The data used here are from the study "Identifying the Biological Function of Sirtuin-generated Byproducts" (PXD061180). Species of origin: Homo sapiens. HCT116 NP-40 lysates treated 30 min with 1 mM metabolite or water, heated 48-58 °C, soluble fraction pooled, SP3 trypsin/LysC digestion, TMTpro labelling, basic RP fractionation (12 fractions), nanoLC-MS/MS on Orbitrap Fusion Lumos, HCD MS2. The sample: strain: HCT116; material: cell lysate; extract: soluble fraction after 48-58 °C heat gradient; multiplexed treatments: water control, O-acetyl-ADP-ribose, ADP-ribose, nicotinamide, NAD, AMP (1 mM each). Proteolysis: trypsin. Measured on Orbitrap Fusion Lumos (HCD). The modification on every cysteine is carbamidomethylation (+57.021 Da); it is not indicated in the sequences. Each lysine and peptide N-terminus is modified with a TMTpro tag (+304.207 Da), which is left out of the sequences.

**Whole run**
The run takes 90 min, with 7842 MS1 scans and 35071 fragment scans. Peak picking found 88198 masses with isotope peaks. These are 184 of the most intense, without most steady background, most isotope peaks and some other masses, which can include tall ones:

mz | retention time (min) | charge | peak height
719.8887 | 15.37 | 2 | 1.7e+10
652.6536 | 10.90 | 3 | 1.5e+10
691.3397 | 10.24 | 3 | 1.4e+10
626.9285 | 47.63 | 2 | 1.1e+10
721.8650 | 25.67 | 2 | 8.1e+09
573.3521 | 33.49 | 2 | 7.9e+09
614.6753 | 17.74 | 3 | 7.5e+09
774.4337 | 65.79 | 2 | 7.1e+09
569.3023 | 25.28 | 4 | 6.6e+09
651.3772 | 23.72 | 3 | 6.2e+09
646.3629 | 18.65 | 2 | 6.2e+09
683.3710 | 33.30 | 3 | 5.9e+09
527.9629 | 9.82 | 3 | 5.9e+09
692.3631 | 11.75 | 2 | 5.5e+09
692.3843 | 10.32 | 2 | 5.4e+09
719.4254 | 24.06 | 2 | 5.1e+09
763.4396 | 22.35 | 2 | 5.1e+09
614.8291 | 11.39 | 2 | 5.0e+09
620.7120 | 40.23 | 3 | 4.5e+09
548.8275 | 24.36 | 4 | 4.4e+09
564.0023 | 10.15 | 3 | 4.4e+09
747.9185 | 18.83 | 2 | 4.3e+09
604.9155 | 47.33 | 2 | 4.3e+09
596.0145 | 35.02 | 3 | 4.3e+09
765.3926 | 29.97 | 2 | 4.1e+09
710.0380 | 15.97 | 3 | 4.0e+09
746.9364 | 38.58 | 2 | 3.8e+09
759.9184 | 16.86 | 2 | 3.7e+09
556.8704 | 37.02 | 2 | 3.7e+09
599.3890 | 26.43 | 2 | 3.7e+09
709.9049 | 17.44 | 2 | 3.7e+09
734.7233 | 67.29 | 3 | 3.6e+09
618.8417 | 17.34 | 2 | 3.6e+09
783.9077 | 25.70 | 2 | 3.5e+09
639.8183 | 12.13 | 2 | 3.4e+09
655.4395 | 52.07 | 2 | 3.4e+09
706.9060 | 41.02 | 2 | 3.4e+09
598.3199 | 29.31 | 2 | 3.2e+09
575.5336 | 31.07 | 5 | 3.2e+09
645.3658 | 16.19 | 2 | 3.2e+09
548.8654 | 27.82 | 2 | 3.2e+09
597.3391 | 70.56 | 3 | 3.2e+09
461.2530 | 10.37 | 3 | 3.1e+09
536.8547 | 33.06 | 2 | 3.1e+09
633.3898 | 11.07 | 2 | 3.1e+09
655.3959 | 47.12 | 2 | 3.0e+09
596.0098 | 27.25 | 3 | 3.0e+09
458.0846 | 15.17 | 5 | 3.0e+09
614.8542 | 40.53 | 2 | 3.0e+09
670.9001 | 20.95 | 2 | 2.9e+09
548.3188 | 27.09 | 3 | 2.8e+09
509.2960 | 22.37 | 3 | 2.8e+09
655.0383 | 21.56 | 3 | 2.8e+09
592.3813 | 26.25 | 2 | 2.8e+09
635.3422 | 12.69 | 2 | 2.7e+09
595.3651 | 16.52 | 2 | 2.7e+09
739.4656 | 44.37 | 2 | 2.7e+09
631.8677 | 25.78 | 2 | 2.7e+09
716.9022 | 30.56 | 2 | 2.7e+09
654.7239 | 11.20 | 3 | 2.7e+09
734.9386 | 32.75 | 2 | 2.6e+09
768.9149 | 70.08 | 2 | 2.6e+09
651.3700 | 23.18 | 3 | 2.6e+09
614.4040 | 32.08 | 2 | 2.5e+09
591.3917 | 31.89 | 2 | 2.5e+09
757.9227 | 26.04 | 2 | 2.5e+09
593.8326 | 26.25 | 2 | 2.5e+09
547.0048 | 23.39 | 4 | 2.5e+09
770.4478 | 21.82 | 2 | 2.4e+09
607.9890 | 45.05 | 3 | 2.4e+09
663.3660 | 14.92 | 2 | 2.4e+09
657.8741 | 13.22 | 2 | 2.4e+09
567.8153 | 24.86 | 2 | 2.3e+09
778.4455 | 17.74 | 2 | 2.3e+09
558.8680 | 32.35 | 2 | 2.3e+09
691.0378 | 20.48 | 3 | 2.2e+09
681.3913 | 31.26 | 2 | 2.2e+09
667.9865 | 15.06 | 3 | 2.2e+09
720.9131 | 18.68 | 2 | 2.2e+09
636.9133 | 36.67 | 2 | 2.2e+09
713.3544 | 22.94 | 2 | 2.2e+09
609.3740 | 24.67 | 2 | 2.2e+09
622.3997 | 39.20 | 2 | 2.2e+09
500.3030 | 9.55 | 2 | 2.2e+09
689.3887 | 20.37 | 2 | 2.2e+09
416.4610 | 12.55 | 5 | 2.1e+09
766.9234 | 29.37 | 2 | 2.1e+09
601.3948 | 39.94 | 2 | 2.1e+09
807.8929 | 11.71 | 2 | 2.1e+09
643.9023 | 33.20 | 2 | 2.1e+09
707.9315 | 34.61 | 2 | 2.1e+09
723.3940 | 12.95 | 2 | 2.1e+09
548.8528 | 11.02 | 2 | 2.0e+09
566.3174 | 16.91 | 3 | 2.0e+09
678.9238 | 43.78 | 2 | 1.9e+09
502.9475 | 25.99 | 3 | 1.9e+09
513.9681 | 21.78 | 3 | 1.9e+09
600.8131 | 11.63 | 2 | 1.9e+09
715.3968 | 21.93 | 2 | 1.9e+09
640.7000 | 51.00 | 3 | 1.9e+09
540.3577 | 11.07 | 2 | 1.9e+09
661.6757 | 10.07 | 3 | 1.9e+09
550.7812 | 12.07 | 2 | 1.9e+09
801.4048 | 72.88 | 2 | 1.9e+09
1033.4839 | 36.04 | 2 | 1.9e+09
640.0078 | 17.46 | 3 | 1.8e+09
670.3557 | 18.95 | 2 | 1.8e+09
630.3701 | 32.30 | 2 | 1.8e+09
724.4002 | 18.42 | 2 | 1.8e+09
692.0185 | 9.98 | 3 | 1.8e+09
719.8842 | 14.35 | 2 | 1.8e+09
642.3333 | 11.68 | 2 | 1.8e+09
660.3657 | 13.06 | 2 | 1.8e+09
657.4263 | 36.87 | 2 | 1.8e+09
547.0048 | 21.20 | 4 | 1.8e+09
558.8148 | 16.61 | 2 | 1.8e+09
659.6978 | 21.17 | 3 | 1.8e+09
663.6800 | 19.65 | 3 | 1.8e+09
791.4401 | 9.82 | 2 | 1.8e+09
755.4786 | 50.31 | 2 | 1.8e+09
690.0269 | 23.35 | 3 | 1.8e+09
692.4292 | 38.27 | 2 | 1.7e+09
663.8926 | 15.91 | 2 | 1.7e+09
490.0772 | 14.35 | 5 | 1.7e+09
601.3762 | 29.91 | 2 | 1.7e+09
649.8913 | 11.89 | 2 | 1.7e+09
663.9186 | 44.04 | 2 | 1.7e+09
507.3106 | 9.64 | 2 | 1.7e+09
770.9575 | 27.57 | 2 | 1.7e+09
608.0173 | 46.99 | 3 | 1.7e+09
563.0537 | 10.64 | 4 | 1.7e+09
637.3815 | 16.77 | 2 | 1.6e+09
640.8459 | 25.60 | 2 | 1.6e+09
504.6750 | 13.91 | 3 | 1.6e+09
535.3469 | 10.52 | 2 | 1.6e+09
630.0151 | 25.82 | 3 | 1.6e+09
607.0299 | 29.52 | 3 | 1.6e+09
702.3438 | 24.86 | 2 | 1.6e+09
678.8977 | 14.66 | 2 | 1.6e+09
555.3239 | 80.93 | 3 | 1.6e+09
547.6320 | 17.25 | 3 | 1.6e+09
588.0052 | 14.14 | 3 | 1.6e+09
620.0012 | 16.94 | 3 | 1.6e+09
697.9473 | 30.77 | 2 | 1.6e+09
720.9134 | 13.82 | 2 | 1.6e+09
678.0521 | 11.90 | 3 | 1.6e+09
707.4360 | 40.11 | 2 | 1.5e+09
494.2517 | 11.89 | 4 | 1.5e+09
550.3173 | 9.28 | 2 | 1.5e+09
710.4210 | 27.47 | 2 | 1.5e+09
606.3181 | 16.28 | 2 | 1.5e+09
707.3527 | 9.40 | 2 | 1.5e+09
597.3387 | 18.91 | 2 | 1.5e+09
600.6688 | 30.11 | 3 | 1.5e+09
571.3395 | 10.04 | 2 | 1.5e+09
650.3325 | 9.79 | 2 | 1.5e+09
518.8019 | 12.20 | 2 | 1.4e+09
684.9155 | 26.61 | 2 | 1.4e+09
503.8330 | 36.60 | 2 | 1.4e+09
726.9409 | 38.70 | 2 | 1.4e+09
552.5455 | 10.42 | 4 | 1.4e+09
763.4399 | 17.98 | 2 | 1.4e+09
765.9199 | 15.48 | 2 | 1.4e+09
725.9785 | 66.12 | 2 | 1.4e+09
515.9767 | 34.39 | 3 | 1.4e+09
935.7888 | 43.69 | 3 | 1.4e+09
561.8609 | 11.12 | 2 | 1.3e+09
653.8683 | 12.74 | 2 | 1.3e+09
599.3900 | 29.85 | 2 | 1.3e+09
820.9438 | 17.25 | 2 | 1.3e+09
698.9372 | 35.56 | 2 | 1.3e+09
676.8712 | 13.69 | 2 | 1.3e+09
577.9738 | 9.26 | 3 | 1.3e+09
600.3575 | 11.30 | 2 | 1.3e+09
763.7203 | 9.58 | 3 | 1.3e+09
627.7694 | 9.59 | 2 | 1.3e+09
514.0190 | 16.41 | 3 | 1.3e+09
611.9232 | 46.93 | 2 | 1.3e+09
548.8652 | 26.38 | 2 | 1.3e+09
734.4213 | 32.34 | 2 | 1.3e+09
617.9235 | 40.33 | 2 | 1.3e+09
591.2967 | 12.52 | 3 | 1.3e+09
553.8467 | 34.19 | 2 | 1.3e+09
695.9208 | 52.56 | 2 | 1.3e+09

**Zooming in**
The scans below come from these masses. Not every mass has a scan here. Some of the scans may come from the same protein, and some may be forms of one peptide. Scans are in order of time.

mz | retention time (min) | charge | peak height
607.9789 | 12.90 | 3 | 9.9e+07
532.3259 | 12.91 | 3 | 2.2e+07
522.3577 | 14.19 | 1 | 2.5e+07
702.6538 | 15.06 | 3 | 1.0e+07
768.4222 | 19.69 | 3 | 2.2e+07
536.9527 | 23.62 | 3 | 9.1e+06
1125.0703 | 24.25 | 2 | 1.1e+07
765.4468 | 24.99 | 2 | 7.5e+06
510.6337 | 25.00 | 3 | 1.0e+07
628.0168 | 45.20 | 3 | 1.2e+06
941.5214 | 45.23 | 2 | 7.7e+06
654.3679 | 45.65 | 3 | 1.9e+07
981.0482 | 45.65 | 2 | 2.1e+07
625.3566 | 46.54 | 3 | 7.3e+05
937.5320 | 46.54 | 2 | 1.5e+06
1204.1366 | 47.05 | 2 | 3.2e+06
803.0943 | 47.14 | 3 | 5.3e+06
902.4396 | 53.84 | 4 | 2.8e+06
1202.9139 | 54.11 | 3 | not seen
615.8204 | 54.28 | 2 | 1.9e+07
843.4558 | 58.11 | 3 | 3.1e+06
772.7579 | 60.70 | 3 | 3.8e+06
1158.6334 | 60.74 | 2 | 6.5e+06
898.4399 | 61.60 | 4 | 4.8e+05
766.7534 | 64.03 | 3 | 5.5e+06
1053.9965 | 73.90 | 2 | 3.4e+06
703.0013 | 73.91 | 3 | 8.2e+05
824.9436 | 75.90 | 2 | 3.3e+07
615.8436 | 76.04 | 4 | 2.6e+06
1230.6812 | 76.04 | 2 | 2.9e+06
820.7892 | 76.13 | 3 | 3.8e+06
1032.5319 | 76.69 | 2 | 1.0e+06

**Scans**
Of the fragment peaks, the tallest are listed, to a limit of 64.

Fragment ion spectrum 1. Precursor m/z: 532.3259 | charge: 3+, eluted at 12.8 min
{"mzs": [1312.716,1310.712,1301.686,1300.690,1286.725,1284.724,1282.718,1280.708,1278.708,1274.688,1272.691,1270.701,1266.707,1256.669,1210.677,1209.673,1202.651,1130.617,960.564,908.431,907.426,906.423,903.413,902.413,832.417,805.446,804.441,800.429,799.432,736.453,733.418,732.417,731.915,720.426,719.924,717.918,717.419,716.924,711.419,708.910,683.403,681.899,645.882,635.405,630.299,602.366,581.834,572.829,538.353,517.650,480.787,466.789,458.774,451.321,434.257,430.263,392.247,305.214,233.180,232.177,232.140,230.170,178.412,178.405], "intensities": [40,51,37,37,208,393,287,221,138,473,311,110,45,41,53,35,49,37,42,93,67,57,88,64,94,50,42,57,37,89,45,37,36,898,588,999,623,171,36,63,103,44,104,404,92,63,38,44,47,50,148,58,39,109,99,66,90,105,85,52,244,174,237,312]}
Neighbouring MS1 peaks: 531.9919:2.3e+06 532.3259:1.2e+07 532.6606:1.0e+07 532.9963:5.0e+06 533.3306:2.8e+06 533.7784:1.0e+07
Fragment annotation:
305.214 tag ion
392.247 b_1
451.321 y_1
466.789 y_6++
602.366 y_9++
635.405 y_3
736.453 y_4
960.564 b_7
Possible peptides:
#1 SGLTVPTSPK | fairly confident
#2 SGLTVPTPSK | doubtful
Protein: Programmed cell death protein 4 (PDCD4, Q53EL6)

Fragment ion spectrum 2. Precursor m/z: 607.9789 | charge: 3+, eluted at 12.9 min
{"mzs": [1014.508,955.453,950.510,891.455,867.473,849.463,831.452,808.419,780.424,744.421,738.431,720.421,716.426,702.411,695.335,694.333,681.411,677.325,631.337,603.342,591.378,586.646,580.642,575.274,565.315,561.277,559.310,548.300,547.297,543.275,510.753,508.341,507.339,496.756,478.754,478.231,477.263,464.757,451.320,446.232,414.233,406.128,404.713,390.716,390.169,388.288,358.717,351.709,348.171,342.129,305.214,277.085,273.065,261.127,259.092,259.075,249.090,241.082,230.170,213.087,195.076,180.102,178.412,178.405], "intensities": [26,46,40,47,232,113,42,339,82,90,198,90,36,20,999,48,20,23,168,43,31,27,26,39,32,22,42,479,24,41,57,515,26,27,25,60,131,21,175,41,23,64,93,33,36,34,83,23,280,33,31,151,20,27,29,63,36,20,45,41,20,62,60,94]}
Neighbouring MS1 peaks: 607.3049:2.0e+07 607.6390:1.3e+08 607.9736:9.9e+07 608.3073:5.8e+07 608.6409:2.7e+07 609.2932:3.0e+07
Fragment annotation:
241.082 internal EE-H2O
249.090 internal M(ox)E-CO
259.075 internal M(ox)E-H2O
259.092 internal EE
261.127 internal M(ox)I
277.085 internal M(ox)E
305.214 tag ion
390.169 internal IM(ox)E
406.128 internal M(ox)EE
451.320 y_1
477.263 b_2
508.341 y_2
548.300 b_3
586.646 precursor-CH4SO+++
591.378 y_3-H2O
631.337 b_4-CH4SO
677.325 b_4-H2O
695.335 b_4
720.421 y_4-H2O
738.431 y_4
744.421 b_5-CH4SO
780.424 a_5
808.419 b_5
849.463 y_5-H2O
867.473 y_5
891.455 b_6-CH4SO
950.510 y_6-CH4SO
955.453 b_6
1014.508 y_6
Possible peptides:
#1 GDAM(ox)IM(ox)EETGK | confident
Protein: Proliferation-associated protein 2G4 (PA2G4, Q9UQ80)

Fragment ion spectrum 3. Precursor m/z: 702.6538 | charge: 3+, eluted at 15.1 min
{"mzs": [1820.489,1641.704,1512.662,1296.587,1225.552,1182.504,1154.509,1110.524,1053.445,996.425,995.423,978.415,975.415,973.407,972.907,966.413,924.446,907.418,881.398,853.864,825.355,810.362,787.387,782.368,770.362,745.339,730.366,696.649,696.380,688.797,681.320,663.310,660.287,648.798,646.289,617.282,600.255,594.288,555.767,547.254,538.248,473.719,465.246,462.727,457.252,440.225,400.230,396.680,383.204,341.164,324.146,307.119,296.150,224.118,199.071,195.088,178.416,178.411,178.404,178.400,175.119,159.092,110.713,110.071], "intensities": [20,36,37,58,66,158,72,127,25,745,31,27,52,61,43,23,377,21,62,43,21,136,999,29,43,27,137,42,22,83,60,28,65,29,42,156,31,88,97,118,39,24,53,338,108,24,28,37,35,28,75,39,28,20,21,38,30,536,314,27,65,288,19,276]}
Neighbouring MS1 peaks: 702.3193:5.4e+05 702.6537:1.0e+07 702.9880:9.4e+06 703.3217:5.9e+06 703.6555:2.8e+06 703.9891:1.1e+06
Fragment annotation:
110.071 imm(H)
159.092 imm(W)
175.119 y_1
195.088 internal HG
296.150 internal WH-CO
324.146 internal WH
383.204 y_3-NH3
400.230 y_3
440.225 y_4-NH3
457.252 y_4
462.727 y_8++
465.246 b_1
547.254 y_9-NH3++
555.767 y_9++
594.288 b_2
600.255 y_5-NH3
617.282 y_5
648.798 y_11++
660.287 b_8++
663.310 b_3-H2O
681.320 b_3
688.797 b_9++
696.649 precursor-H2O+++
730.366 y_6
745.339 b_10++
770.362 y_7-NH3
782.368 a_4
787.387 y_7
810.362 b_4
825.355 b_11++
853.864 b_12++
881.398 b_5
907.418 y_8-NH3
924.446 y_8
966.413 b_14++
978.415 b_6-H2O
996.425 b_6
1110.524 y_9
1154.509 a_7
1182.504 b_7
1225.552 y_10
1296.587 y_11
1512.662 y_13
1641.704 y_14
Possible peptides:
#1 CESEADWHGLCGPQR | confident
Protein: ATP-dependent DNA helicase Q5 (RECQL5, O94762)

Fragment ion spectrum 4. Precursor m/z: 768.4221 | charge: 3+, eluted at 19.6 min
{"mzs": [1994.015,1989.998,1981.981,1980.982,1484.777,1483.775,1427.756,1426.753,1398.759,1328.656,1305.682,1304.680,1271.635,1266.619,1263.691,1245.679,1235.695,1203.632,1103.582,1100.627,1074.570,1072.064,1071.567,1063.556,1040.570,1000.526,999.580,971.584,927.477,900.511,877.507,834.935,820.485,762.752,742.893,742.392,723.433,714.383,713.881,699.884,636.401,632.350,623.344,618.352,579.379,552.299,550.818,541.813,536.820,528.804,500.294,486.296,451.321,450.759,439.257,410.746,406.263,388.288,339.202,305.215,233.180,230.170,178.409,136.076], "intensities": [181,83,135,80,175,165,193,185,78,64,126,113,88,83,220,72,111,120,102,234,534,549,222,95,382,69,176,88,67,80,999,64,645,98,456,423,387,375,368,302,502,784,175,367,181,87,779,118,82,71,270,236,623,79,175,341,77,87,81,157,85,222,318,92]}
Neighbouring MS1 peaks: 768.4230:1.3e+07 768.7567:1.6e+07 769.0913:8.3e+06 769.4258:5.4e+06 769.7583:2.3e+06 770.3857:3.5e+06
Fragment annotation:
136.076 imm(Y)
305.215 tag ion
410.746 y_6++
439.257 y_7++
451.321 y_1
713.881 b_9++
714.383 b_9++ isotope
723.433 y_5
742.392 b_10++
742.893 b_10++ isotope
762.752 precursor-NH3+++
820.485 y_6
877.507 y_7
1398.759 a_9
1426.753 b_9
1427.756 b_9 isotope
1483.775 b_10
1484.777 b_10 isotope
Possible peptides:
#1 M(ox)PRYAQLVM(ox)GPAGSGK | tentative
Protein: GPN-loop GTPase 3 (GPN3, Q9UHW5), if the peptide is right

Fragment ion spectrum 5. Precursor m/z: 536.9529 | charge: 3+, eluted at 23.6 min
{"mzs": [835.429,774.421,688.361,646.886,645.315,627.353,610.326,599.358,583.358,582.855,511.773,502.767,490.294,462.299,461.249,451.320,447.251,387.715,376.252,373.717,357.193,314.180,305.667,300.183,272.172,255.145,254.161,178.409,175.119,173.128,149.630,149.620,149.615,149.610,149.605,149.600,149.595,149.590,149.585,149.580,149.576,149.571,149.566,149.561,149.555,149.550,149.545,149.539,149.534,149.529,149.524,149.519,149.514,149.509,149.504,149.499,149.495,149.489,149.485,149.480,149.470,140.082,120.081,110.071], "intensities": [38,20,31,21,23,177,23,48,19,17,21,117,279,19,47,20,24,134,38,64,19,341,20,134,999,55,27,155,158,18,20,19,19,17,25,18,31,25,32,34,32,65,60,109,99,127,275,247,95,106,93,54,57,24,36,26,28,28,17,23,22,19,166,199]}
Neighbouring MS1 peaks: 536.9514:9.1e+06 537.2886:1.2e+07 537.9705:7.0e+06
Fragment annotation:
110.071 imm(H)
120.081 imm(F)
175.119 y_1
254.161 y_2-H2O
255.145 y_2-NH3
272.172 y_2
305.667 b_3-NH3++
314.180 b_3++
376.252 b_1
387.715 b_4++
461.249 b_5++
462.299 a_2
490.294 b_2
502.767 b_6-H2O++
511.773 b_6++
599.358 a_3
610.326 b_3-NH3
627.353 b_3
688.361 y_6
774.421 b_4
835.429 y_7
Possible peptides:
#1 ANHFFTVTDPR | confident
Protein: Sideroflexin-1 (SFXN1, Q9H9B4)

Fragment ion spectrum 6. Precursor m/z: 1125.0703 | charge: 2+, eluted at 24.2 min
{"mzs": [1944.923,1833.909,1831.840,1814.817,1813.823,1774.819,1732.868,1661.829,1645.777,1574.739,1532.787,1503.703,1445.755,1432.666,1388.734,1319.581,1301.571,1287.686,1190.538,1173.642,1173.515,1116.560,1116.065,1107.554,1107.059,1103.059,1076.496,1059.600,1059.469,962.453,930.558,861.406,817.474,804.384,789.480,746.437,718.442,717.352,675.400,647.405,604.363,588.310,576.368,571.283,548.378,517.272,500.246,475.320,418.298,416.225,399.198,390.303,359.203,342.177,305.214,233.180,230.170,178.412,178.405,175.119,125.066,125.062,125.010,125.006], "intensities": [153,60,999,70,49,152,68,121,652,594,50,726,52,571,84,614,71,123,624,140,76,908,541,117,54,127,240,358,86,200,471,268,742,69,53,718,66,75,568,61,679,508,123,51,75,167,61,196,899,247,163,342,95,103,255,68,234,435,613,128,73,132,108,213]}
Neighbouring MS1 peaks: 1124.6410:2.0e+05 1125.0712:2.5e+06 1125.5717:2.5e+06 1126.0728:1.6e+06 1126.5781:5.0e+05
Fragment annotation:
175.119 y_1
305.214 tag ion
342.177 y_3-NH3
359.203 y_3
390.303 a_1
399.198 y_4-NH3
416.225 y_4
418.298 b_1
475.320 b_2
500.246 y_5-NH3
517.272 y_5
571.283 y_6-NH3
576.368 a_3
588.310 y_6
604.363 b_3
647.405 a_4
675.400 b_4
717.352 y_7
718.442 a_5
746.437 b_5
789.480 a_6
804.384 y_8
817.474 b_6
861.406 y_9
930.558 b_7
962.453 y_10
1059.469 y_11-NH3
1059.600 b_8
1076.496 y_11
1116.065 precursor-H2O++
1116.560 precursor-NH3++
1173.515 y_12-NH3
1173.642 b_9
1190.538 y_12
1287.686 b_10
1301.571 y_13-H2O
1319.581 y_13
1388.734 b_11
1432.666 y_14
1445.755 b_12
1503.703 y_15
1532.787 b_13
1574.739 y_16
1645.777 y_17
1661.829 b_14
1732.868 b_15
1774.819 y_18
1813.823 y_19-H2O
1814.817 y_19-NH3
1831.840 y_19
1833.909 b_16
Possible peptides:
#1 LGEAAALENNTGSEATGPSR | confident
Protein: SH3 and PX domain-containing protein 2B (SH3PXD2B, A1X283)

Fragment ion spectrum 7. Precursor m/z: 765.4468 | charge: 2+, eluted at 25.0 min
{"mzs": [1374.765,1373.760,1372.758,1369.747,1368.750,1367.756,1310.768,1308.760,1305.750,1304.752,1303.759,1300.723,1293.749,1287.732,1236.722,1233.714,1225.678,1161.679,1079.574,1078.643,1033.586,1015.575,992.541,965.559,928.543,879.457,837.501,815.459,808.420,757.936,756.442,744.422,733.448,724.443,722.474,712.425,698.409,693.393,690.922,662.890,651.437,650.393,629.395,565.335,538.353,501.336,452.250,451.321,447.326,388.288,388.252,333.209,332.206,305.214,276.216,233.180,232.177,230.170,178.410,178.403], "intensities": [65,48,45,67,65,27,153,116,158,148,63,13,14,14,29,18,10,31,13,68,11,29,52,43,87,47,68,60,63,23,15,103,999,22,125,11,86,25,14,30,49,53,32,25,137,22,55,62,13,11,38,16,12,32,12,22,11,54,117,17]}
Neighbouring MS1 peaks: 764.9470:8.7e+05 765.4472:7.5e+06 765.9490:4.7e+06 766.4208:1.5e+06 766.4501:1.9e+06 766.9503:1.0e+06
Fragment annotation:
305.214 tag ion
451.321 y_1
452.250 b_1
501.336 b_2-CH4SO
538.353 y_2
565.335 b_2
629.395 b_3-CH4SO
651.437 y_3
693.393 b_3
722.474 y_4
733.448 precursor-CH4SO++
744.422 b_4-CH4SO
756.442 precursor-H2O++
808.420 b_4
815.459 b_5-CH4SO
837.501 y_5
879.457 b_5
928.543 b_6-CH4SO
965.559 y_6
992.541 b_6
1015.575 b_7-CH4SO
1078.643 y_7
1079.574 b_7
Possible peptides:
#1 M(ox)LQDAISK | confident
Protein: Hsp90 co-chaperone Cdc37 (CDC37, Q16543)

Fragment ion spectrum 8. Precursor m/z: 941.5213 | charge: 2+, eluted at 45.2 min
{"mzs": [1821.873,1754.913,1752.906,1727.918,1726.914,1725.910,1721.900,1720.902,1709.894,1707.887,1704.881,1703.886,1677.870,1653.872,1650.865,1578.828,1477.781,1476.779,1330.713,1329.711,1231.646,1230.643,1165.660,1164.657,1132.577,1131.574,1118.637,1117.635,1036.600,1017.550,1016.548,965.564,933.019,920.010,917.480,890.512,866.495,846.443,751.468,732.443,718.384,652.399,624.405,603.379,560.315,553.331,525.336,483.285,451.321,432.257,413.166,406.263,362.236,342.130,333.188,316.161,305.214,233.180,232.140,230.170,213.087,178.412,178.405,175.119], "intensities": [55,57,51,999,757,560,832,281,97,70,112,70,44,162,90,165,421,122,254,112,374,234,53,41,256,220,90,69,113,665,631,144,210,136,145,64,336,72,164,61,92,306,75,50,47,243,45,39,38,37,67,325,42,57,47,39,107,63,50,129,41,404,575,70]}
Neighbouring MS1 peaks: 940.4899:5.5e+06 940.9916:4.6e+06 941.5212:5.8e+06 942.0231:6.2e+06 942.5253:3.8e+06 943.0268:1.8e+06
Fragment annotation:
175.119 y_1
232.140 y_2
305.214 tag ion
316.161 y_3-NH3
333.188 y_3
406.263 b_1
432.257 y_4
525.336 a_2
553.331 b_2
560.315 y_5
624.405 a_3
652.399 b_3
718.384 y_7
751.468 b_4
846.443 y_8
866.495 b_5
917.480 y_9
965.564 b_6
1016.548 y_10
1017.550 y_10 isotope
1036.600 b_7
1131.574 y_11
1132.577 y_11 isotope
1164.657 b_8
1165.660 b_8 isotope
1230.643 y_12
1329.711 y_13
1476.779 y_14
Possible peptides:
#1 TFVVDVAQGTQVTGR | confident
Protein: Proliferation-associated protein 2G4 (PA2G4, Q9UQ80)

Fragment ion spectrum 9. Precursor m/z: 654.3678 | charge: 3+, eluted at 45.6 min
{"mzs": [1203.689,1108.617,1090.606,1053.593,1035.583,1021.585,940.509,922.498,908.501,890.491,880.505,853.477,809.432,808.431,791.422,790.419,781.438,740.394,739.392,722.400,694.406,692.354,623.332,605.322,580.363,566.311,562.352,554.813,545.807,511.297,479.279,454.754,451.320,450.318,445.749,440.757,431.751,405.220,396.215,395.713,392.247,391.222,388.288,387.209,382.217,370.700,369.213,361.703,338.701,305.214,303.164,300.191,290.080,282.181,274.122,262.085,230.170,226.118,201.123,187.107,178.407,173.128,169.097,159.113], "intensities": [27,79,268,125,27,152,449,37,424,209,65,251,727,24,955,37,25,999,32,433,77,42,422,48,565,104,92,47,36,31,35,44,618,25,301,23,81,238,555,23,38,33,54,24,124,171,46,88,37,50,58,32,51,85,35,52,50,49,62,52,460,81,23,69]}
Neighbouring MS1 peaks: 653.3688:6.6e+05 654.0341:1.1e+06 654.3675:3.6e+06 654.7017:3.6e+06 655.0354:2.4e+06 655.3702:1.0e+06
Fragment annotation:
159.113 internal VS-CO
169.097 internal VS-H2O
173.128 internal LS-CO
187.107 internal VS
201.123 internal LS
262.085 internal CE-CO
274.122 internal LC
282.181 internal SVL-H2O
290.080 internal CE
300.191 internal SVL
305.214 tag ion
370.700 y_3++
392.247 b_1
451.320 y_1
479.279 b_2
562.352 y_2-H2O
566.311 b_3
580.363 y_2
605.322 b_4-H2O
623.332 b_4
694.406 a_5
722.400 b_5
740.394 y_3
781.438 a_6
791.422 b_6-H2O
809.432 b_6
853.477 y_4
880.505 a_7
890.491 b_7-H2O
908.501 b_7
922.498 y_5-H2O
940.509 y_5
1021.585 b_8
1035.583 y_6-H2O
1053.593 y_6
1090.606 b_9-H2O
1108.617 b_9
1203.689 b_10-H2O
Possible peptides:
#1 SSSGVSVLSLCEK | confident
Protein: Proliferation-associated protein 2G4 (PA2G4, Q9UQ80)

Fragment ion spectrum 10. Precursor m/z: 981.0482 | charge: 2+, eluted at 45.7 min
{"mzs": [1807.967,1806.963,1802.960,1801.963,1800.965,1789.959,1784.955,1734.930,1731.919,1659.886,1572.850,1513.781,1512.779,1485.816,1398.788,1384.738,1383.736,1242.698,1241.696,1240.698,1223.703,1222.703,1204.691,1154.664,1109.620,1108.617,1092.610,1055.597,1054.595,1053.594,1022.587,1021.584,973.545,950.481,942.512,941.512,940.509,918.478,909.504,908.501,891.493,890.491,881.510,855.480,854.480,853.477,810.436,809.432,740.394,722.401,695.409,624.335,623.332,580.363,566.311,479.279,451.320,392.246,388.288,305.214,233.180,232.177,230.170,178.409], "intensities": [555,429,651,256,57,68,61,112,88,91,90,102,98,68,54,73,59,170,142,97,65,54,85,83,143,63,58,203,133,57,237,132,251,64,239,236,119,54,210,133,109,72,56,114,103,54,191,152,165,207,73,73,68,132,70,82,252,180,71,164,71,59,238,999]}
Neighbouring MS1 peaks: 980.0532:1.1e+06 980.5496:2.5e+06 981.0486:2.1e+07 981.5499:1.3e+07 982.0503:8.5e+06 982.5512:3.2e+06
Same neutral mass as scan 9, in a different charge state and at about the same time. Recurring here: scan 9's b_8, b_9, y_1, y_2, y_3, y_4, y_5 and y_6.
Fragment annotation:
305.214 tag ion
392.246 b_1
451.320 y_1
479.279 b_2
566.311 b_3
580.363 y_2
623.332 b_4
722.401 b_5
740.394 y_3
809.432 b_6
853.477 y_4
890.491 b_7-H2O
908.501 b_7
940.509 y_5
1021.584 b_8
1053.594 y_6
1108.617 b_9
Possible peptides:
#1 SSSGVSVLSLCEK | confident
Protein: Proliferation-associated protein 2G4 (PA2G4, Q9UQ80)

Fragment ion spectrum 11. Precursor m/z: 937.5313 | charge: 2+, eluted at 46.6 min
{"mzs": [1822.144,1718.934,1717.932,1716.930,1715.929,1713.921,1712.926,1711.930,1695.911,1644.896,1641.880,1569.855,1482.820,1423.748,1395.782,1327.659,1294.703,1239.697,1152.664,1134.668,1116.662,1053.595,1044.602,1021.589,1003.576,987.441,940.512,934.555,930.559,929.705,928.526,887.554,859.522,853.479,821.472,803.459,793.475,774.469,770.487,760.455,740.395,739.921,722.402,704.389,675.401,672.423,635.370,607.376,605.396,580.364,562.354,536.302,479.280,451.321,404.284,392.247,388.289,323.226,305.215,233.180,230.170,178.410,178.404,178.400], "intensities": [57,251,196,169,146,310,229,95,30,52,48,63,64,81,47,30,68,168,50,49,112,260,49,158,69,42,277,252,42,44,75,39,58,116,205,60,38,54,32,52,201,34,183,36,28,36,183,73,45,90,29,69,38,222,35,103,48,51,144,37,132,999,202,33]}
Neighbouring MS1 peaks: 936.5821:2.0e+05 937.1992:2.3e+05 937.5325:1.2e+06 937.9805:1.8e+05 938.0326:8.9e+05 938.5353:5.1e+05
Against scan 9, this peptide measures about 87.03 Da lighter. Shared peaks include that scan's b_1, b_2, y_1, y_2, y_3, y_4, y_5 and y_6. Shifted by that mass: that scan's b_4 to 536.302 (b_3 here), b_5 to 635.370 (b_4 here), b_6 to 722.402 (b_5 here), b_7 to 821.472 (b_6 here), b_8 to 934.555 (b_7 here).
Fragment annotation:
305.215 tag ion
392.247 b_1
451.321 y_1
479.280 b_2
536.302 b_3
562.354 y_2-H2O
580.364 y_2
607.376 a_4
635.370 b_4
704.389 b_5-H2O
722.402 b_5
740.395 y_3
793.475 a_6
803.459 b_6-H2O
821.472 b_6
853.479 y_4
928.526 precursor-H2O++
934.555 b_7
940.512 y_5
1003.576 b_8-H2O
1021.589 b_8
1053.595 y_6
1116.662 b_9-H2O
1134.668 b_9
1152.664 y_7
1239.697 y_8
1294.703 b_10
1395.782 y_10
1423.748 b_11
1482.820 y_11
Possible peptides:
#1 SSGVSVLSLCEK | confident
Protein: Proliferation-associated protein 2G4 (PA2G4, Q9UQ80)

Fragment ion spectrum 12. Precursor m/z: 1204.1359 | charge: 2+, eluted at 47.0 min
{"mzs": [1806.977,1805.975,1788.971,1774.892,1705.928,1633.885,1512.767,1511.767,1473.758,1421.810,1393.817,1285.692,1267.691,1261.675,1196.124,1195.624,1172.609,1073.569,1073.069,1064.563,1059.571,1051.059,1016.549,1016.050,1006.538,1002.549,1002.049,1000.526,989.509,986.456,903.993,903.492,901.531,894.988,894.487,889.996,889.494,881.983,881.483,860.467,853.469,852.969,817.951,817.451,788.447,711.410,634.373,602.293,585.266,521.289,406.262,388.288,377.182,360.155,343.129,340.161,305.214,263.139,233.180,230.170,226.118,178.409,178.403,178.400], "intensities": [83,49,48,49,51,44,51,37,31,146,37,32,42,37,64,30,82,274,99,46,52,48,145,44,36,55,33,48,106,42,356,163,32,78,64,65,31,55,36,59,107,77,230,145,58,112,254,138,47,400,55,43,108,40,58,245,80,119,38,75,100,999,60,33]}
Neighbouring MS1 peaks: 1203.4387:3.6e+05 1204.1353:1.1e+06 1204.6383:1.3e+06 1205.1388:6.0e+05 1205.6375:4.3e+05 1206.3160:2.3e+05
Fragment annotation:
263.139 y_2
305.214 tag ion
340.161 internal PQN
360.155 y_3-NH3
377.182 y_3
406.262 b_1
521.289 b_2
585.266 y_5-NH3
602.293 y_5
634.373 b_3
788.447 internal PEEK
817.451 b_9++
817.951 b_9++ isotope
852.969 b_10++
853.469 b_10++ isotope
860.467 b_5
894.487 b_11-H2O++
894.988 b_11-H2O++ isotope
903.492 b_11++
986.456 y_9
989.509 b_6
1000.526 internal PEEKPD
1016.050 b_13++
1064.563 b_14-NH3++
1073.069 b_14++
1195.624 precursor-NH3++
1196.124 precursor-NH3++ isotope
1393.817 a_7
1421.810 b_7
1633.885 b_9
1805.975 b_11
1806.977 b_11 isotope
Possible peptides:
#1 TDLPEEKPDATPQNPF | confident
Protein: SH3 and PX domain-containing protein 2B (SH3PXD2B, A1X283)

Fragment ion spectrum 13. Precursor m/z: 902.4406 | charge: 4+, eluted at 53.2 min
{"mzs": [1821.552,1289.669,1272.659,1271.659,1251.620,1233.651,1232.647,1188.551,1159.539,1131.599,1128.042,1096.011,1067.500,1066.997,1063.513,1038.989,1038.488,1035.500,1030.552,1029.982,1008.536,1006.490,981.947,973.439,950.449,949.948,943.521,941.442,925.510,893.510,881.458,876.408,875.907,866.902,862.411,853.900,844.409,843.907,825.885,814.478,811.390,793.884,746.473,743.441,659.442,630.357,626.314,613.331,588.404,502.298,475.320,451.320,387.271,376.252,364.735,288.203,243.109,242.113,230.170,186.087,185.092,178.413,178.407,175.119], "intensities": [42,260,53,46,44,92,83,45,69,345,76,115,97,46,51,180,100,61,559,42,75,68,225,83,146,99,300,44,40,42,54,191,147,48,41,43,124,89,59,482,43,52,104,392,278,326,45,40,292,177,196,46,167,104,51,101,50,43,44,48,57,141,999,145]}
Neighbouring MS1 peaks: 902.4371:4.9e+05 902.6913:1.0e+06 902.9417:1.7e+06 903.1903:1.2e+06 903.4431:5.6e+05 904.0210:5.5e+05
Fragment annotation:
175.119 y_1
186.087 internal GQ
243.109 internal GGQ
288.203 y_2
376.252 b_1
387.271 y_3
475.320 b_2
502.298 y_4
588.404 b_3
613.331 y_5-NH3
630.357 y_5
659.442 b_4
743.441 y_6
746.473 b_5
814.478 y_7
866.902 b_13-H2O++
875.907 b_13++
876.408 b_13++ isotope
893.510 b_6
925.510 y_8-H2O
943.521 y_8
973.439 b_15-NH3++
981.947 b_15++
1008.536 b_7
1029.982 b_16-NH3++
1030.552 y_9
1038.488 b_16++
1038.989 b_16++ isotope
1066.997 b_17++
1067.500 b_17++ isotope
1131.599 y_10
1159.539 b_19++
1232.647 y_11
1233.651 y_11 isotope
1251.620 b_9
1271.659 y_12-H2O
1272.659 y_12-H2O isotope
1289.669 y_12
Possible peptides:
#1 AVLASM(ox)DNENM(ox)HTPDIGGQGTTSEAIQDVIR | confident
Protein: Isocitrate dehydrogenase [NAD] subunit gamma, mitochondrial (IDH3G, P51553)

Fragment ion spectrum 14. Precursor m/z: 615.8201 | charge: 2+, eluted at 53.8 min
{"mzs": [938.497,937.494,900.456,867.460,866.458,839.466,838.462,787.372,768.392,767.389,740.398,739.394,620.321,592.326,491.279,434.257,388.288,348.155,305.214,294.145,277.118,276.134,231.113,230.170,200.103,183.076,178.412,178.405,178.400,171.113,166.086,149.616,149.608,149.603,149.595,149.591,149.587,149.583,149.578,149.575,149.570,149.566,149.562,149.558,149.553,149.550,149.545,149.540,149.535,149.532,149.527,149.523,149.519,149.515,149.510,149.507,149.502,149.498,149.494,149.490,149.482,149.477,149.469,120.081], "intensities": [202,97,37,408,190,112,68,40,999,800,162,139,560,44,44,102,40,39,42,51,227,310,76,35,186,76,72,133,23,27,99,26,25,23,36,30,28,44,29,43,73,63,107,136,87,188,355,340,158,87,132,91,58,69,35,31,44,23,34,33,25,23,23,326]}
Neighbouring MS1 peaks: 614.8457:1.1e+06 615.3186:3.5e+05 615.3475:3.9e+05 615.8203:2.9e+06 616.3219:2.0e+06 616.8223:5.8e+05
Fragment annotation:
120.081 imm(F)
166.086 y_1
276.134 y_2-H2O
277.118 y_2-NH3
294.145 y_2
305.214 tag ion
348.155 y_3-NH3
434.257 b_1
491.279 b_2
592.326 a_3
620.321 b_3
739.394 a_4
767.389 b_4
838.462 a_5
866.458 b_5
937.494 b_6
Possible peptides:
#1 EGEFVAQF | confident
Protein: Proliferation-associated protein 2G4 (PA2G4, Q9UQ80)

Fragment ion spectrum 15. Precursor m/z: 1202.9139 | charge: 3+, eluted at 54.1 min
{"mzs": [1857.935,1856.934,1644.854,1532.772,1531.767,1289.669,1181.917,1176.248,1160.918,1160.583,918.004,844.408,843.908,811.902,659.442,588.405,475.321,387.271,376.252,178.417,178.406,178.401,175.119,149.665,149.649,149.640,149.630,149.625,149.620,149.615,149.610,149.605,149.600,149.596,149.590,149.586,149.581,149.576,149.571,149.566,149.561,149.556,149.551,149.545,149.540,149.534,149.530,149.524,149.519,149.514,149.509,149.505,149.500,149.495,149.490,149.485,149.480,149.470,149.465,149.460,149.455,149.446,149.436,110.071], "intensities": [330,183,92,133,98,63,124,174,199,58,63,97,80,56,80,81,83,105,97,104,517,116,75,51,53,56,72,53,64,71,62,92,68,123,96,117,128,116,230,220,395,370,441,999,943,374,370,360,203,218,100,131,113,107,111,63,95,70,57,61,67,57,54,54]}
The same neutral mass as scan 13, in a different charge state. Shared peaks include that scan's b_1, b_2, b_3, b_4, y_1, y_3 and y_12.
Fragment annotation:
110.071 imm(H)
175.119 y_1
376.252 b_1
387.271 y_3
475.321 b_2
588.405 b_3
659.442 b_4
1289.669 y_12
1531.767 y_15
1532.772 y_15 isotope
1644.854 y_16
1856.934 y_18
1857.935 y_18 isotope
Possible peptides:
#1 AVLASM(ox)DNENM(ox)HTPDIGGQGTTSEAIQDVIR | fairly confident
Protein: Isocitrate dehydrogenase [NAD] subunit gamma, mitochondrial (IDH3G, P51553)

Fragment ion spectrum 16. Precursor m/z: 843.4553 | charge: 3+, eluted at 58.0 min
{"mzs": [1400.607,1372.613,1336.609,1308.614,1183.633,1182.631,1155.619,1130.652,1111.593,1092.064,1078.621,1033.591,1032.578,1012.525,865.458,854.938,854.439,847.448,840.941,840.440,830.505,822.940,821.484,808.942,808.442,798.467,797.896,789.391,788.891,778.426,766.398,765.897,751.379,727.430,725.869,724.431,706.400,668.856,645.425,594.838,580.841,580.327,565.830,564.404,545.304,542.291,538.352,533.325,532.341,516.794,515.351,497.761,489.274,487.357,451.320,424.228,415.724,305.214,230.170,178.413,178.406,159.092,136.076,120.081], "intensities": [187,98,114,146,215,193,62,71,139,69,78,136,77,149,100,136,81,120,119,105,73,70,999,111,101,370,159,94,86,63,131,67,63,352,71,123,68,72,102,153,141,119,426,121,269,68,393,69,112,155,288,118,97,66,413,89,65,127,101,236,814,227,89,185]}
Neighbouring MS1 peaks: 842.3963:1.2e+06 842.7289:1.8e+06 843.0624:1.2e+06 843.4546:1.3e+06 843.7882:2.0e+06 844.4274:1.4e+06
Fragment annotation:
159.092 imm(W)
305.214 tag ion
451.320 y_1
487.357 a_2
515.351 b_2
516.794 b_7++
538.352 y_2
545.304 b_8++
594.838 b_9++
724.431 y_3
725.869 b_11++
727.430 b_4
788.891 b_13-H2O++
789.391 b_13-H2O++ isotope
797.896 b_13++
798.467 b_5
821.484 y_4
854.439 b_14++
854.938 b_14++ isotope
1032.578 b_7
1078.621 y_7
Possible peptides:
#1 PLPDAPHGVM(ox)DSGLPWSK | confident
Protein: SH3 and PX domain-containing protein 2B (SH3PXD2B, A1X283)

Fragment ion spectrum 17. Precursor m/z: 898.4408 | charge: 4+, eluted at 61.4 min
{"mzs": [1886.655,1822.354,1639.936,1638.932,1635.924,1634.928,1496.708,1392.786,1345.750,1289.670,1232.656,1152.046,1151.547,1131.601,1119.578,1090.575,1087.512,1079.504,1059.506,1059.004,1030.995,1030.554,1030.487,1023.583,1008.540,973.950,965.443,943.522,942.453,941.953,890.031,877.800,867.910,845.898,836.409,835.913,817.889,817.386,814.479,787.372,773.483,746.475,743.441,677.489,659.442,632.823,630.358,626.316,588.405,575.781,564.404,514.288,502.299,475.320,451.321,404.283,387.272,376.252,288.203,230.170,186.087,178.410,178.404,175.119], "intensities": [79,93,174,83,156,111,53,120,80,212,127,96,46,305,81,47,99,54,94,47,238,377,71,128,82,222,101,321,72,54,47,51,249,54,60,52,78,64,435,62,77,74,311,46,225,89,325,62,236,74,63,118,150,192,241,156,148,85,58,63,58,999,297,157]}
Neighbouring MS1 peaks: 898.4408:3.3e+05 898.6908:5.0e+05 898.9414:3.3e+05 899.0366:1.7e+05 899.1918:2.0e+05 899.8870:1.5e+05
Compared with scan 15, the neutral mass is about 15.99 Da lighter. Recurring here: scan 15's b_1, b_2, b_3, b_4, y_1, y_3 and y_12.
Fragment annotation:
175.119 y_1
186.087 internal GQ
288.203 y_2
376.252 b_1
387.272 y_3
475.320 b_2
502.299 y_4
588.405 b_3
630.358 y_5
659.442 b_4
743.441 y_6
746.475 b_5
814.479 y_7
817.386 b_12++
817.889 b_12++ isotope
867.910 b_13++
943.522 y_8
965.443 b_15-NH3++
973.950 b_15++
1008.540 b_7
1030.487 b_16++
1030.554 y_9
1059.004 b_17++
1059.506 b_17++ isotope
1087.512 b_18++
1131.601 y_10
1151.547 b_19++
1152.046 b_19++ isotope
1232.656 y_11
1289.670 y_12
1496.708 b_11
Possible peptides:
#1 AVLASM(ox)DNENMHTPDIGGQGTTSEAIQDVIR | confident
Protein: Isocitrate dehydrogenase [NAD] subunit gamma, mitochondrial (IDH3G, P51553)

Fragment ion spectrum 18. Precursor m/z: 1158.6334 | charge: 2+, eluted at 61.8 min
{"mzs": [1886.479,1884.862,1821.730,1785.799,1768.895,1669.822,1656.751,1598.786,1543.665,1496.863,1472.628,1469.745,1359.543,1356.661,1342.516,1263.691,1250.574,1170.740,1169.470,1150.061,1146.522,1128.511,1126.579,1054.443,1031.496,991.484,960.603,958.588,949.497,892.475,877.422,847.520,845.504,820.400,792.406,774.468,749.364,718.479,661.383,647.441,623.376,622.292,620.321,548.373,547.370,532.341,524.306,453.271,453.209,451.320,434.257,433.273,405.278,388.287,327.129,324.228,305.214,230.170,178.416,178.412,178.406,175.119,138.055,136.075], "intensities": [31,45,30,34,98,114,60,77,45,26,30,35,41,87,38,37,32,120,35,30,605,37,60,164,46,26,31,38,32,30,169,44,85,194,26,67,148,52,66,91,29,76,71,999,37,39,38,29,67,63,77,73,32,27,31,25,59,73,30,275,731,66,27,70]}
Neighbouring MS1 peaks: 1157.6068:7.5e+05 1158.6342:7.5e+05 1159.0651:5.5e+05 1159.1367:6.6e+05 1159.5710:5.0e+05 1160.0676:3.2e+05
Fragment annotation:
305.214 tag ion
324.228 internal PLL
327.129 internal GPGD
434.257 b_1
451.320 y_1
453.271 internal PLLE
524.306 internal PLLEA
548.373 y_2
620.321 b_3
623.376 internal PLLEAV
647.441 y_3
718.479 y_4
749.364 b_4
792.406 a_5
820.400 b_5
847.520 y_5
877.422 b_6
960.603 y_6
1031.496 b_8
1128.511 b_9-H2O
1146.522 b_9
1170.740 y_8
1356.661 b_11
1469.745 b_12
1496.863 y_12
1598.786 b_13
1669.822 b_14
1768.895 b_15
Possible peptides:
#1 EGEEAGPGDPLLEAVPK | confident
Protein: Hsp90 co-chaperone Cdc37 (CDC37, Q16543)

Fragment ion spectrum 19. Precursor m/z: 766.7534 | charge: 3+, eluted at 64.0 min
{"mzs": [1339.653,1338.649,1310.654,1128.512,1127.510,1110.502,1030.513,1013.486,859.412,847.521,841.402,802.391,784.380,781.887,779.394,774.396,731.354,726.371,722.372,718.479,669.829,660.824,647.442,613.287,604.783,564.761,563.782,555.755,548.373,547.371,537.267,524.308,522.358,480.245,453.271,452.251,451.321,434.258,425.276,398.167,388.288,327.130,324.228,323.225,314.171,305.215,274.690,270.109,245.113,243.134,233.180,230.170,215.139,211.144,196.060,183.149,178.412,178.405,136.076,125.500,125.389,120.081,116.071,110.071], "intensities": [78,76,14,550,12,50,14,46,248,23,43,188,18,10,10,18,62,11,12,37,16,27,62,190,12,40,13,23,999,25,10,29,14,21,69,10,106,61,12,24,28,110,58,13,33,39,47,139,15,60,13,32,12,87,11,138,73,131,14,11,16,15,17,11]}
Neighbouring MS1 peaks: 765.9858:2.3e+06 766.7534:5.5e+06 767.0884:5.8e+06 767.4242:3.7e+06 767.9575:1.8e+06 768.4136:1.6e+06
Fragment annotation:
183.149 internal PL-CO
211.144 internal PL
215.139 internal LE-CO
243.134 internal LE
270.109 internal PGD
274.690 y_2++
305.215 tag ion
314.171 internal LEA
324.228 y_3++
327.130 internal GPGD
434.258 b_1
451.321 y_1
453.271 internal PLLE
480.245 internal PGDPL
524.308 internal PLLEA
548.373 y_2
647.442 y_3
718.479 y_4
731.354 b_4
774.396 a_5
784.380 b_5-H2O
802.391 b_5
841.402 b_6-H2O
847.521 y_5
859.412 b_6
1013.486 b_8
1110.502 b_9-H2O
1128.512 b_9
1310.654 a_11
1338.649 b_11
1339.653 b_11 isotope
Possible peptides:
#1 EGE(-h2o)EAGPGDPLLEAVPK | tentative
#2 EGEE(-h2o)AGPGDPLLEAVPK | tentative
Protein: Hsp90 co-chaperone Cdc37 (CDC37, Q16543)

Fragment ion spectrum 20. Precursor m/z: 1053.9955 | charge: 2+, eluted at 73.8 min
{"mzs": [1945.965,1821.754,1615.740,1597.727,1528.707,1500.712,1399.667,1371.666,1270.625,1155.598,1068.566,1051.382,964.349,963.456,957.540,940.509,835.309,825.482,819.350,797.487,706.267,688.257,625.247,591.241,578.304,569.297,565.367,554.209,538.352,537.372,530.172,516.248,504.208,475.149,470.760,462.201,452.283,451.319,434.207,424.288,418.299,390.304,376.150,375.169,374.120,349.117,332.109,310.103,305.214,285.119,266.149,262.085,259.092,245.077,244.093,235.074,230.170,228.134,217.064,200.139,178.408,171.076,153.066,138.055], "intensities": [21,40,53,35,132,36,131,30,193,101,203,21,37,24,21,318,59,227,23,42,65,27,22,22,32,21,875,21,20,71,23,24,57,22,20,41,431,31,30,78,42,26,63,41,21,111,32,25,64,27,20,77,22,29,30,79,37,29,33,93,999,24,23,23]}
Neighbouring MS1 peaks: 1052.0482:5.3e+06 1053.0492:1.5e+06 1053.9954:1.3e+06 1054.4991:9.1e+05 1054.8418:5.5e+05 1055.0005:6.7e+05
Fragment annotation:
200.139 internal NI-CO
217.064 internal SM(ox)-H2O
228.134 internal NI
235.074 internal SM(ox)
244.093 internal DQ
245.077 internal DE
259.092 internal EE
262.085 internal M(ox)N
305.214 tag ion
332.109 internal SDE
349.117 internal SM(ox)N
374.120 internal DEE
375.169 internal M(ox)NI
376.150 internal PYD
424.288 a_1
452.283 b_1
462.201 internal SM(ox)NI
504.208 internal PYDQ
537.372 a_2
565.367 b_2
591.241 internal PYDQS
706.267 internal PYDQSD
797.487 a_4
819.350 y_7-H2O
825.482 b_4
940.509 b_5
1068.566 b_6
1155.598 b_7
1270.625 b_8
1371.666 a_9
1399.667 b_9
1500.712 a_10
1528.707 b_10
1597.727 b_11-H2O
1615.740 b_11
Possible peptides:
#1 FLPYDQSDEESM(ox)NIV | confident
Protein: GPN-loop GTPase 3 (GPN3, Q9UHW5)

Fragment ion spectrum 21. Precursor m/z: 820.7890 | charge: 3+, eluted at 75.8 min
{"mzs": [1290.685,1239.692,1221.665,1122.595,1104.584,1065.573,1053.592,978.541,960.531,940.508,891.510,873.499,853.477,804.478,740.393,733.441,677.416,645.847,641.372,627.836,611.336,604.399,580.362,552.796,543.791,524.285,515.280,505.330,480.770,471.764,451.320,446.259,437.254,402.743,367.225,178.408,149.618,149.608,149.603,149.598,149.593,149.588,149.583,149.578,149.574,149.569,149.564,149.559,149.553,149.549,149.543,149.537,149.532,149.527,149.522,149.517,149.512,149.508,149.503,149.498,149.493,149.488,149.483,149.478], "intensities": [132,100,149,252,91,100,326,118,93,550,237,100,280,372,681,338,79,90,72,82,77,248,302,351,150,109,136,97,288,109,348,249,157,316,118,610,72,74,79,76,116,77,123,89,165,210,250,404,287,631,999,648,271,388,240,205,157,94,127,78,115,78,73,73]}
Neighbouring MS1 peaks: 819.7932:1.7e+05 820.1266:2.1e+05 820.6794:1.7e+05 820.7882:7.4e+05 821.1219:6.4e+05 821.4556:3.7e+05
Compared with scan 10, this peptide measures about 499.26 Da heavier. The peaks in common include that scan's y_1, y_2, y_3, y_4, y_5 and y_6. Moved by the same mass: that scan's b_1 to 891.510 (b_6 here), b_2 to 978.541 (b_7 here), b_3 to 1065.573 (b_8 here), b_4 to 1122.595 (b_9 here), b_5 to 1221.665 (b_10 here).
Fragment annotation:
451.320 y_1
505.330 b_2
580.362 y_2
604.399 b_3
733.441 b_4
740.393 y_3
804.478 b_5
853.477 y_4
873.499 b_6-H2O
891.510 b_6
940.508 y_5
960.531 b_7-H2O
978.541 b_7
1053.592 y_6
1065.573 b_8
1104.584 b_9-H2O
1122.595 b_9
1221.665 b_10
1239.692 y_8
1290.685 b_11-H2O
Possible peptides:
#1 SLVEASSSGVSVLSLCEK | confident
Protein: Proliferation-associated protein 2G4 (PA2G4, Q9UQ80)

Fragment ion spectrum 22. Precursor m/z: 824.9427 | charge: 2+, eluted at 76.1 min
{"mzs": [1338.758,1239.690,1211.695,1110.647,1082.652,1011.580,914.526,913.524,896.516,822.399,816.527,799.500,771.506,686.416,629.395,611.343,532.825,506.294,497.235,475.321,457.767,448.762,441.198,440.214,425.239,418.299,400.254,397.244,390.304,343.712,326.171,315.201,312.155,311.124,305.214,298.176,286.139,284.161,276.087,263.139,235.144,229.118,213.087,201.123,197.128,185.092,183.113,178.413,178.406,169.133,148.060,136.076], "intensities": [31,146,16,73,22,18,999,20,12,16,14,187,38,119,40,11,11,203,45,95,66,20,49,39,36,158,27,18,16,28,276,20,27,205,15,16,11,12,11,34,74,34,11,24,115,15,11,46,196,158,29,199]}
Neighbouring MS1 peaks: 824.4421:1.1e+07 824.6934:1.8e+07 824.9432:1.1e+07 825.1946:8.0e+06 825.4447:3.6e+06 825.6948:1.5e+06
Fragment annotation:
136.076 imm(Y)
148.060 y_1
169.133 internal PV-CO
185.092 internal DP-CO
197.128 internal PV
201.123 internal LD-CO
213.087 internal DP
229.118 internal LD
235.144 internal VY-CO
263.139 internal VY
286.139 internal GLD
305.214 tag ion
311.124 y_2
312.155 internal DPV
326.171 internal LDP
390.304 a_1
418.299 b_1
425.239 internal LDPV
440.214 internal PGGLD
441.198 internal DPVE
475.321 b_2
629.395 b_4
686.416 b_5
771.506 a_6
799.500 b_6
896.516 b_7-H2O
914.526 b_7
1011.580 b_8
1082.652 a_9
1110.647 b_9
1211.695 a_10
1239.690 b_10
1338.758 b_11
Possible peptides:
#1 LGPGGLDPVEVYE | confident
Protein: Hsp90 co-chaperone Cdc37 (CDC37, Q16543)

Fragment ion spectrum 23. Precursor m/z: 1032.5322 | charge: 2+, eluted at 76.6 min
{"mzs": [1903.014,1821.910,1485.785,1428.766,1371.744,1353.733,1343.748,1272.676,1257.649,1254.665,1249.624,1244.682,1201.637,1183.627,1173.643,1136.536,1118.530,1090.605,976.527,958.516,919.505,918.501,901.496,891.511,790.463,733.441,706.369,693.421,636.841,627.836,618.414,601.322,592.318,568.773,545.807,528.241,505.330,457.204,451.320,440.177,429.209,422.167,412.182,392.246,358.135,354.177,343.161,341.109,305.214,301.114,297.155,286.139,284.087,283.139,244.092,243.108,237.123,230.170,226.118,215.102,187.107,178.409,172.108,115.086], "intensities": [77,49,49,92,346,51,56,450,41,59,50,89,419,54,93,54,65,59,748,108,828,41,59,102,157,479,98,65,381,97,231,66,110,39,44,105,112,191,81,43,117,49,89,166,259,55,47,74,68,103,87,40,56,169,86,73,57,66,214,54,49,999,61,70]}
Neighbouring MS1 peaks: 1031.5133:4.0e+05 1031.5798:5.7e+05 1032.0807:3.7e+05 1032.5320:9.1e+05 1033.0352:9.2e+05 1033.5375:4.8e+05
Fragment annotation:
187.107 internal DV-CO
215.102 internal DV
226.118 internal PQ
237.123 y_2
243.108 internal GGQ
244.092 internal QD
283.139 internal GPQ
286.139 internal LDG
297.155 internal PQA
301.114 internal GQD
305.214 tag ion
343.161 internal QDV
354.177 internal GPQA
358.135 internal GGQD
392.246 b_1
412.182 internal EGPQ
505.330 b_2
618.414 b_3
733.441 b_4
790.463 b_5
891.511 a_6
901.496 b_6-H2O
919.505 b_6
958.516 b_7-H2O
976.527 b_7
1173.643 a_9
1183.627 b_9-H2O
1201.637 b_9
1244.682 a_10
1254.665 b_10-H2O
1272.676 b_10
1343.748 a_11
1353.733 b_11-H2O
1371.744 b_11
1428.766 b_12
1485.785 b_13
Possible peptides:
#1 SLLDGEGPQAVGGQDVAF | confident
Protein: SH3 and PX domain-containing protein 2B (SH3PXD2B, A1X283)

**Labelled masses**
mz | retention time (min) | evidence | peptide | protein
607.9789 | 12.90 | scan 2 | GDAM(ox)IM(ox)EETGK | PA2G4
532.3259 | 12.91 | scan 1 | SGLTVPTSPK | PDCD4
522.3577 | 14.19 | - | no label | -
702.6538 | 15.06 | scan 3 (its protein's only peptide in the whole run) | CESEADWHGLCGPQR | RECQL5 (rests on one peptide)
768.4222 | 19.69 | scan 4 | M(ox)PRYAQLVM(ox)GPAGSGK (only a guess) | GPN3, if the peptide is right
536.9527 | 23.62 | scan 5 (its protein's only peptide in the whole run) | ANHFFTVTDPR | SFXN1 (rests on one peptide)
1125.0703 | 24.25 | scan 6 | LGEAAALENNTGSEATGPSR | SH3PXD2B
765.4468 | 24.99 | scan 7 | M(ox)LQDAISK | CDC37
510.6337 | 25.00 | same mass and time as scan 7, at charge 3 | M(ox)LQDAISK | CDC37
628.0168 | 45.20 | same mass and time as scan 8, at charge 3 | TFVVDVAQGTQVTGR | PA2G4
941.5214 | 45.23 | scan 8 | TFVVDVAQGTQVTGR | PA2G4
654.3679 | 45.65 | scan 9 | SSSGVSVLSLCEK | PA2G4
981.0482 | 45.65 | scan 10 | SSSGVSVLSLCEK | PA2G4
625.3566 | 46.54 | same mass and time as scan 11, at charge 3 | SSGVSVLSLCEK | PA2G4
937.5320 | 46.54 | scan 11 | SSGVSVLSLCEK | PA2G4
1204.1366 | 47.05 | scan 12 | TDLPEEKPDATPQNPF | SH3PXD2B
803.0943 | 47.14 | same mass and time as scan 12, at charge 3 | TDLPEEKPDATPQNPF | SH3PXD2B
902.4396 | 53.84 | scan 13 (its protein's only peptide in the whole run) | AVLASM(ox)DNENM(ox)HTPDIGGQGTTSEAIQDVIR | IDH3G (rests on one peptide)
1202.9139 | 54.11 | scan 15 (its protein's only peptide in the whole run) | AVLASM(ox)DNENM(ox)HTPDIGGQGTTSEAIQDVIR | IDH3G (rests on one peptide)
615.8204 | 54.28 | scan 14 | EGEFVAQF | PA2G4
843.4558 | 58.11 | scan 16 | PLPDAPHGVM(ox)DSGLPWSK | SH3PXD2B
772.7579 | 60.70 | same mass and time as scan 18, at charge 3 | EGEEAGPGDPLLEAVPK | CDC37
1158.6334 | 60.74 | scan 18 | EGEEAGPGDPLLEAVPK | CDC37
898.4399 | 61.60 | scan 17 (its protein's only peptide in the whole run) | AVLASM(ox)DNENMHTPDIGGQGTTSEAIQDVIR | IDH3G (rests on one peptide)
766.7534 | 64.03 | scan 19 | EGE(-h2o)EAGPGDPLLEAVPK (site uncertain) | CDC37
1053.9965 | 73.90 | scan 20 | FLPYDQSDEESM(ox)NIV | GPN3
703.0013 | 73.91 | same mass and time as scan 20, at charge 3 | FLPYDQSDEESM(ox)NIV | GPN3
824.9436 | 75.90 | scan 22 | LGPGGLDPVEVYE | CDC37
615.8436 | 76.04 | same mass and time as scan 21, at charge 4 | SLVEASSSGVSVLSLCEK | PA2G4
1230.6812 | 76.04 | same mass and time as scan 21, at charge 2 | SLVEASSSGVSVLSLCEK | PA2G4
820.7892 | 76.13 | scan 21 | SLVEASSSGVSVLSLCEK | PA2G4
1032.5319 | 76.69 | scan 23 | SLLDGEGPQAVGGQDVAF | SH3PXD2B

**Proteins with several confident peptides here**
- Scans 2, 8, 9, 10, 11, 14 and 21: 6 peptides of Proliferation-associated protein 2G4 (PA2G4, Q9UQ80). These scans cover residues 34-62, 124-138 and 312-319 of its 394 residues.
- Scans 6, 12, 16 and 23: 4 peptides of SH3 and PX domain-containing protein 2B (SH3PXD2B, A1X283). These scans cover residues 449-486, 620-635 and 679-696 of its 911 residues.
- Scans 7, 18, 19 and 22: 3 peptides of Hsp90 co-chaperone Cdc37 (CDC37, Q16543). These scans cover residues 287-299, 316-323 and 353-369 of its 378 residues.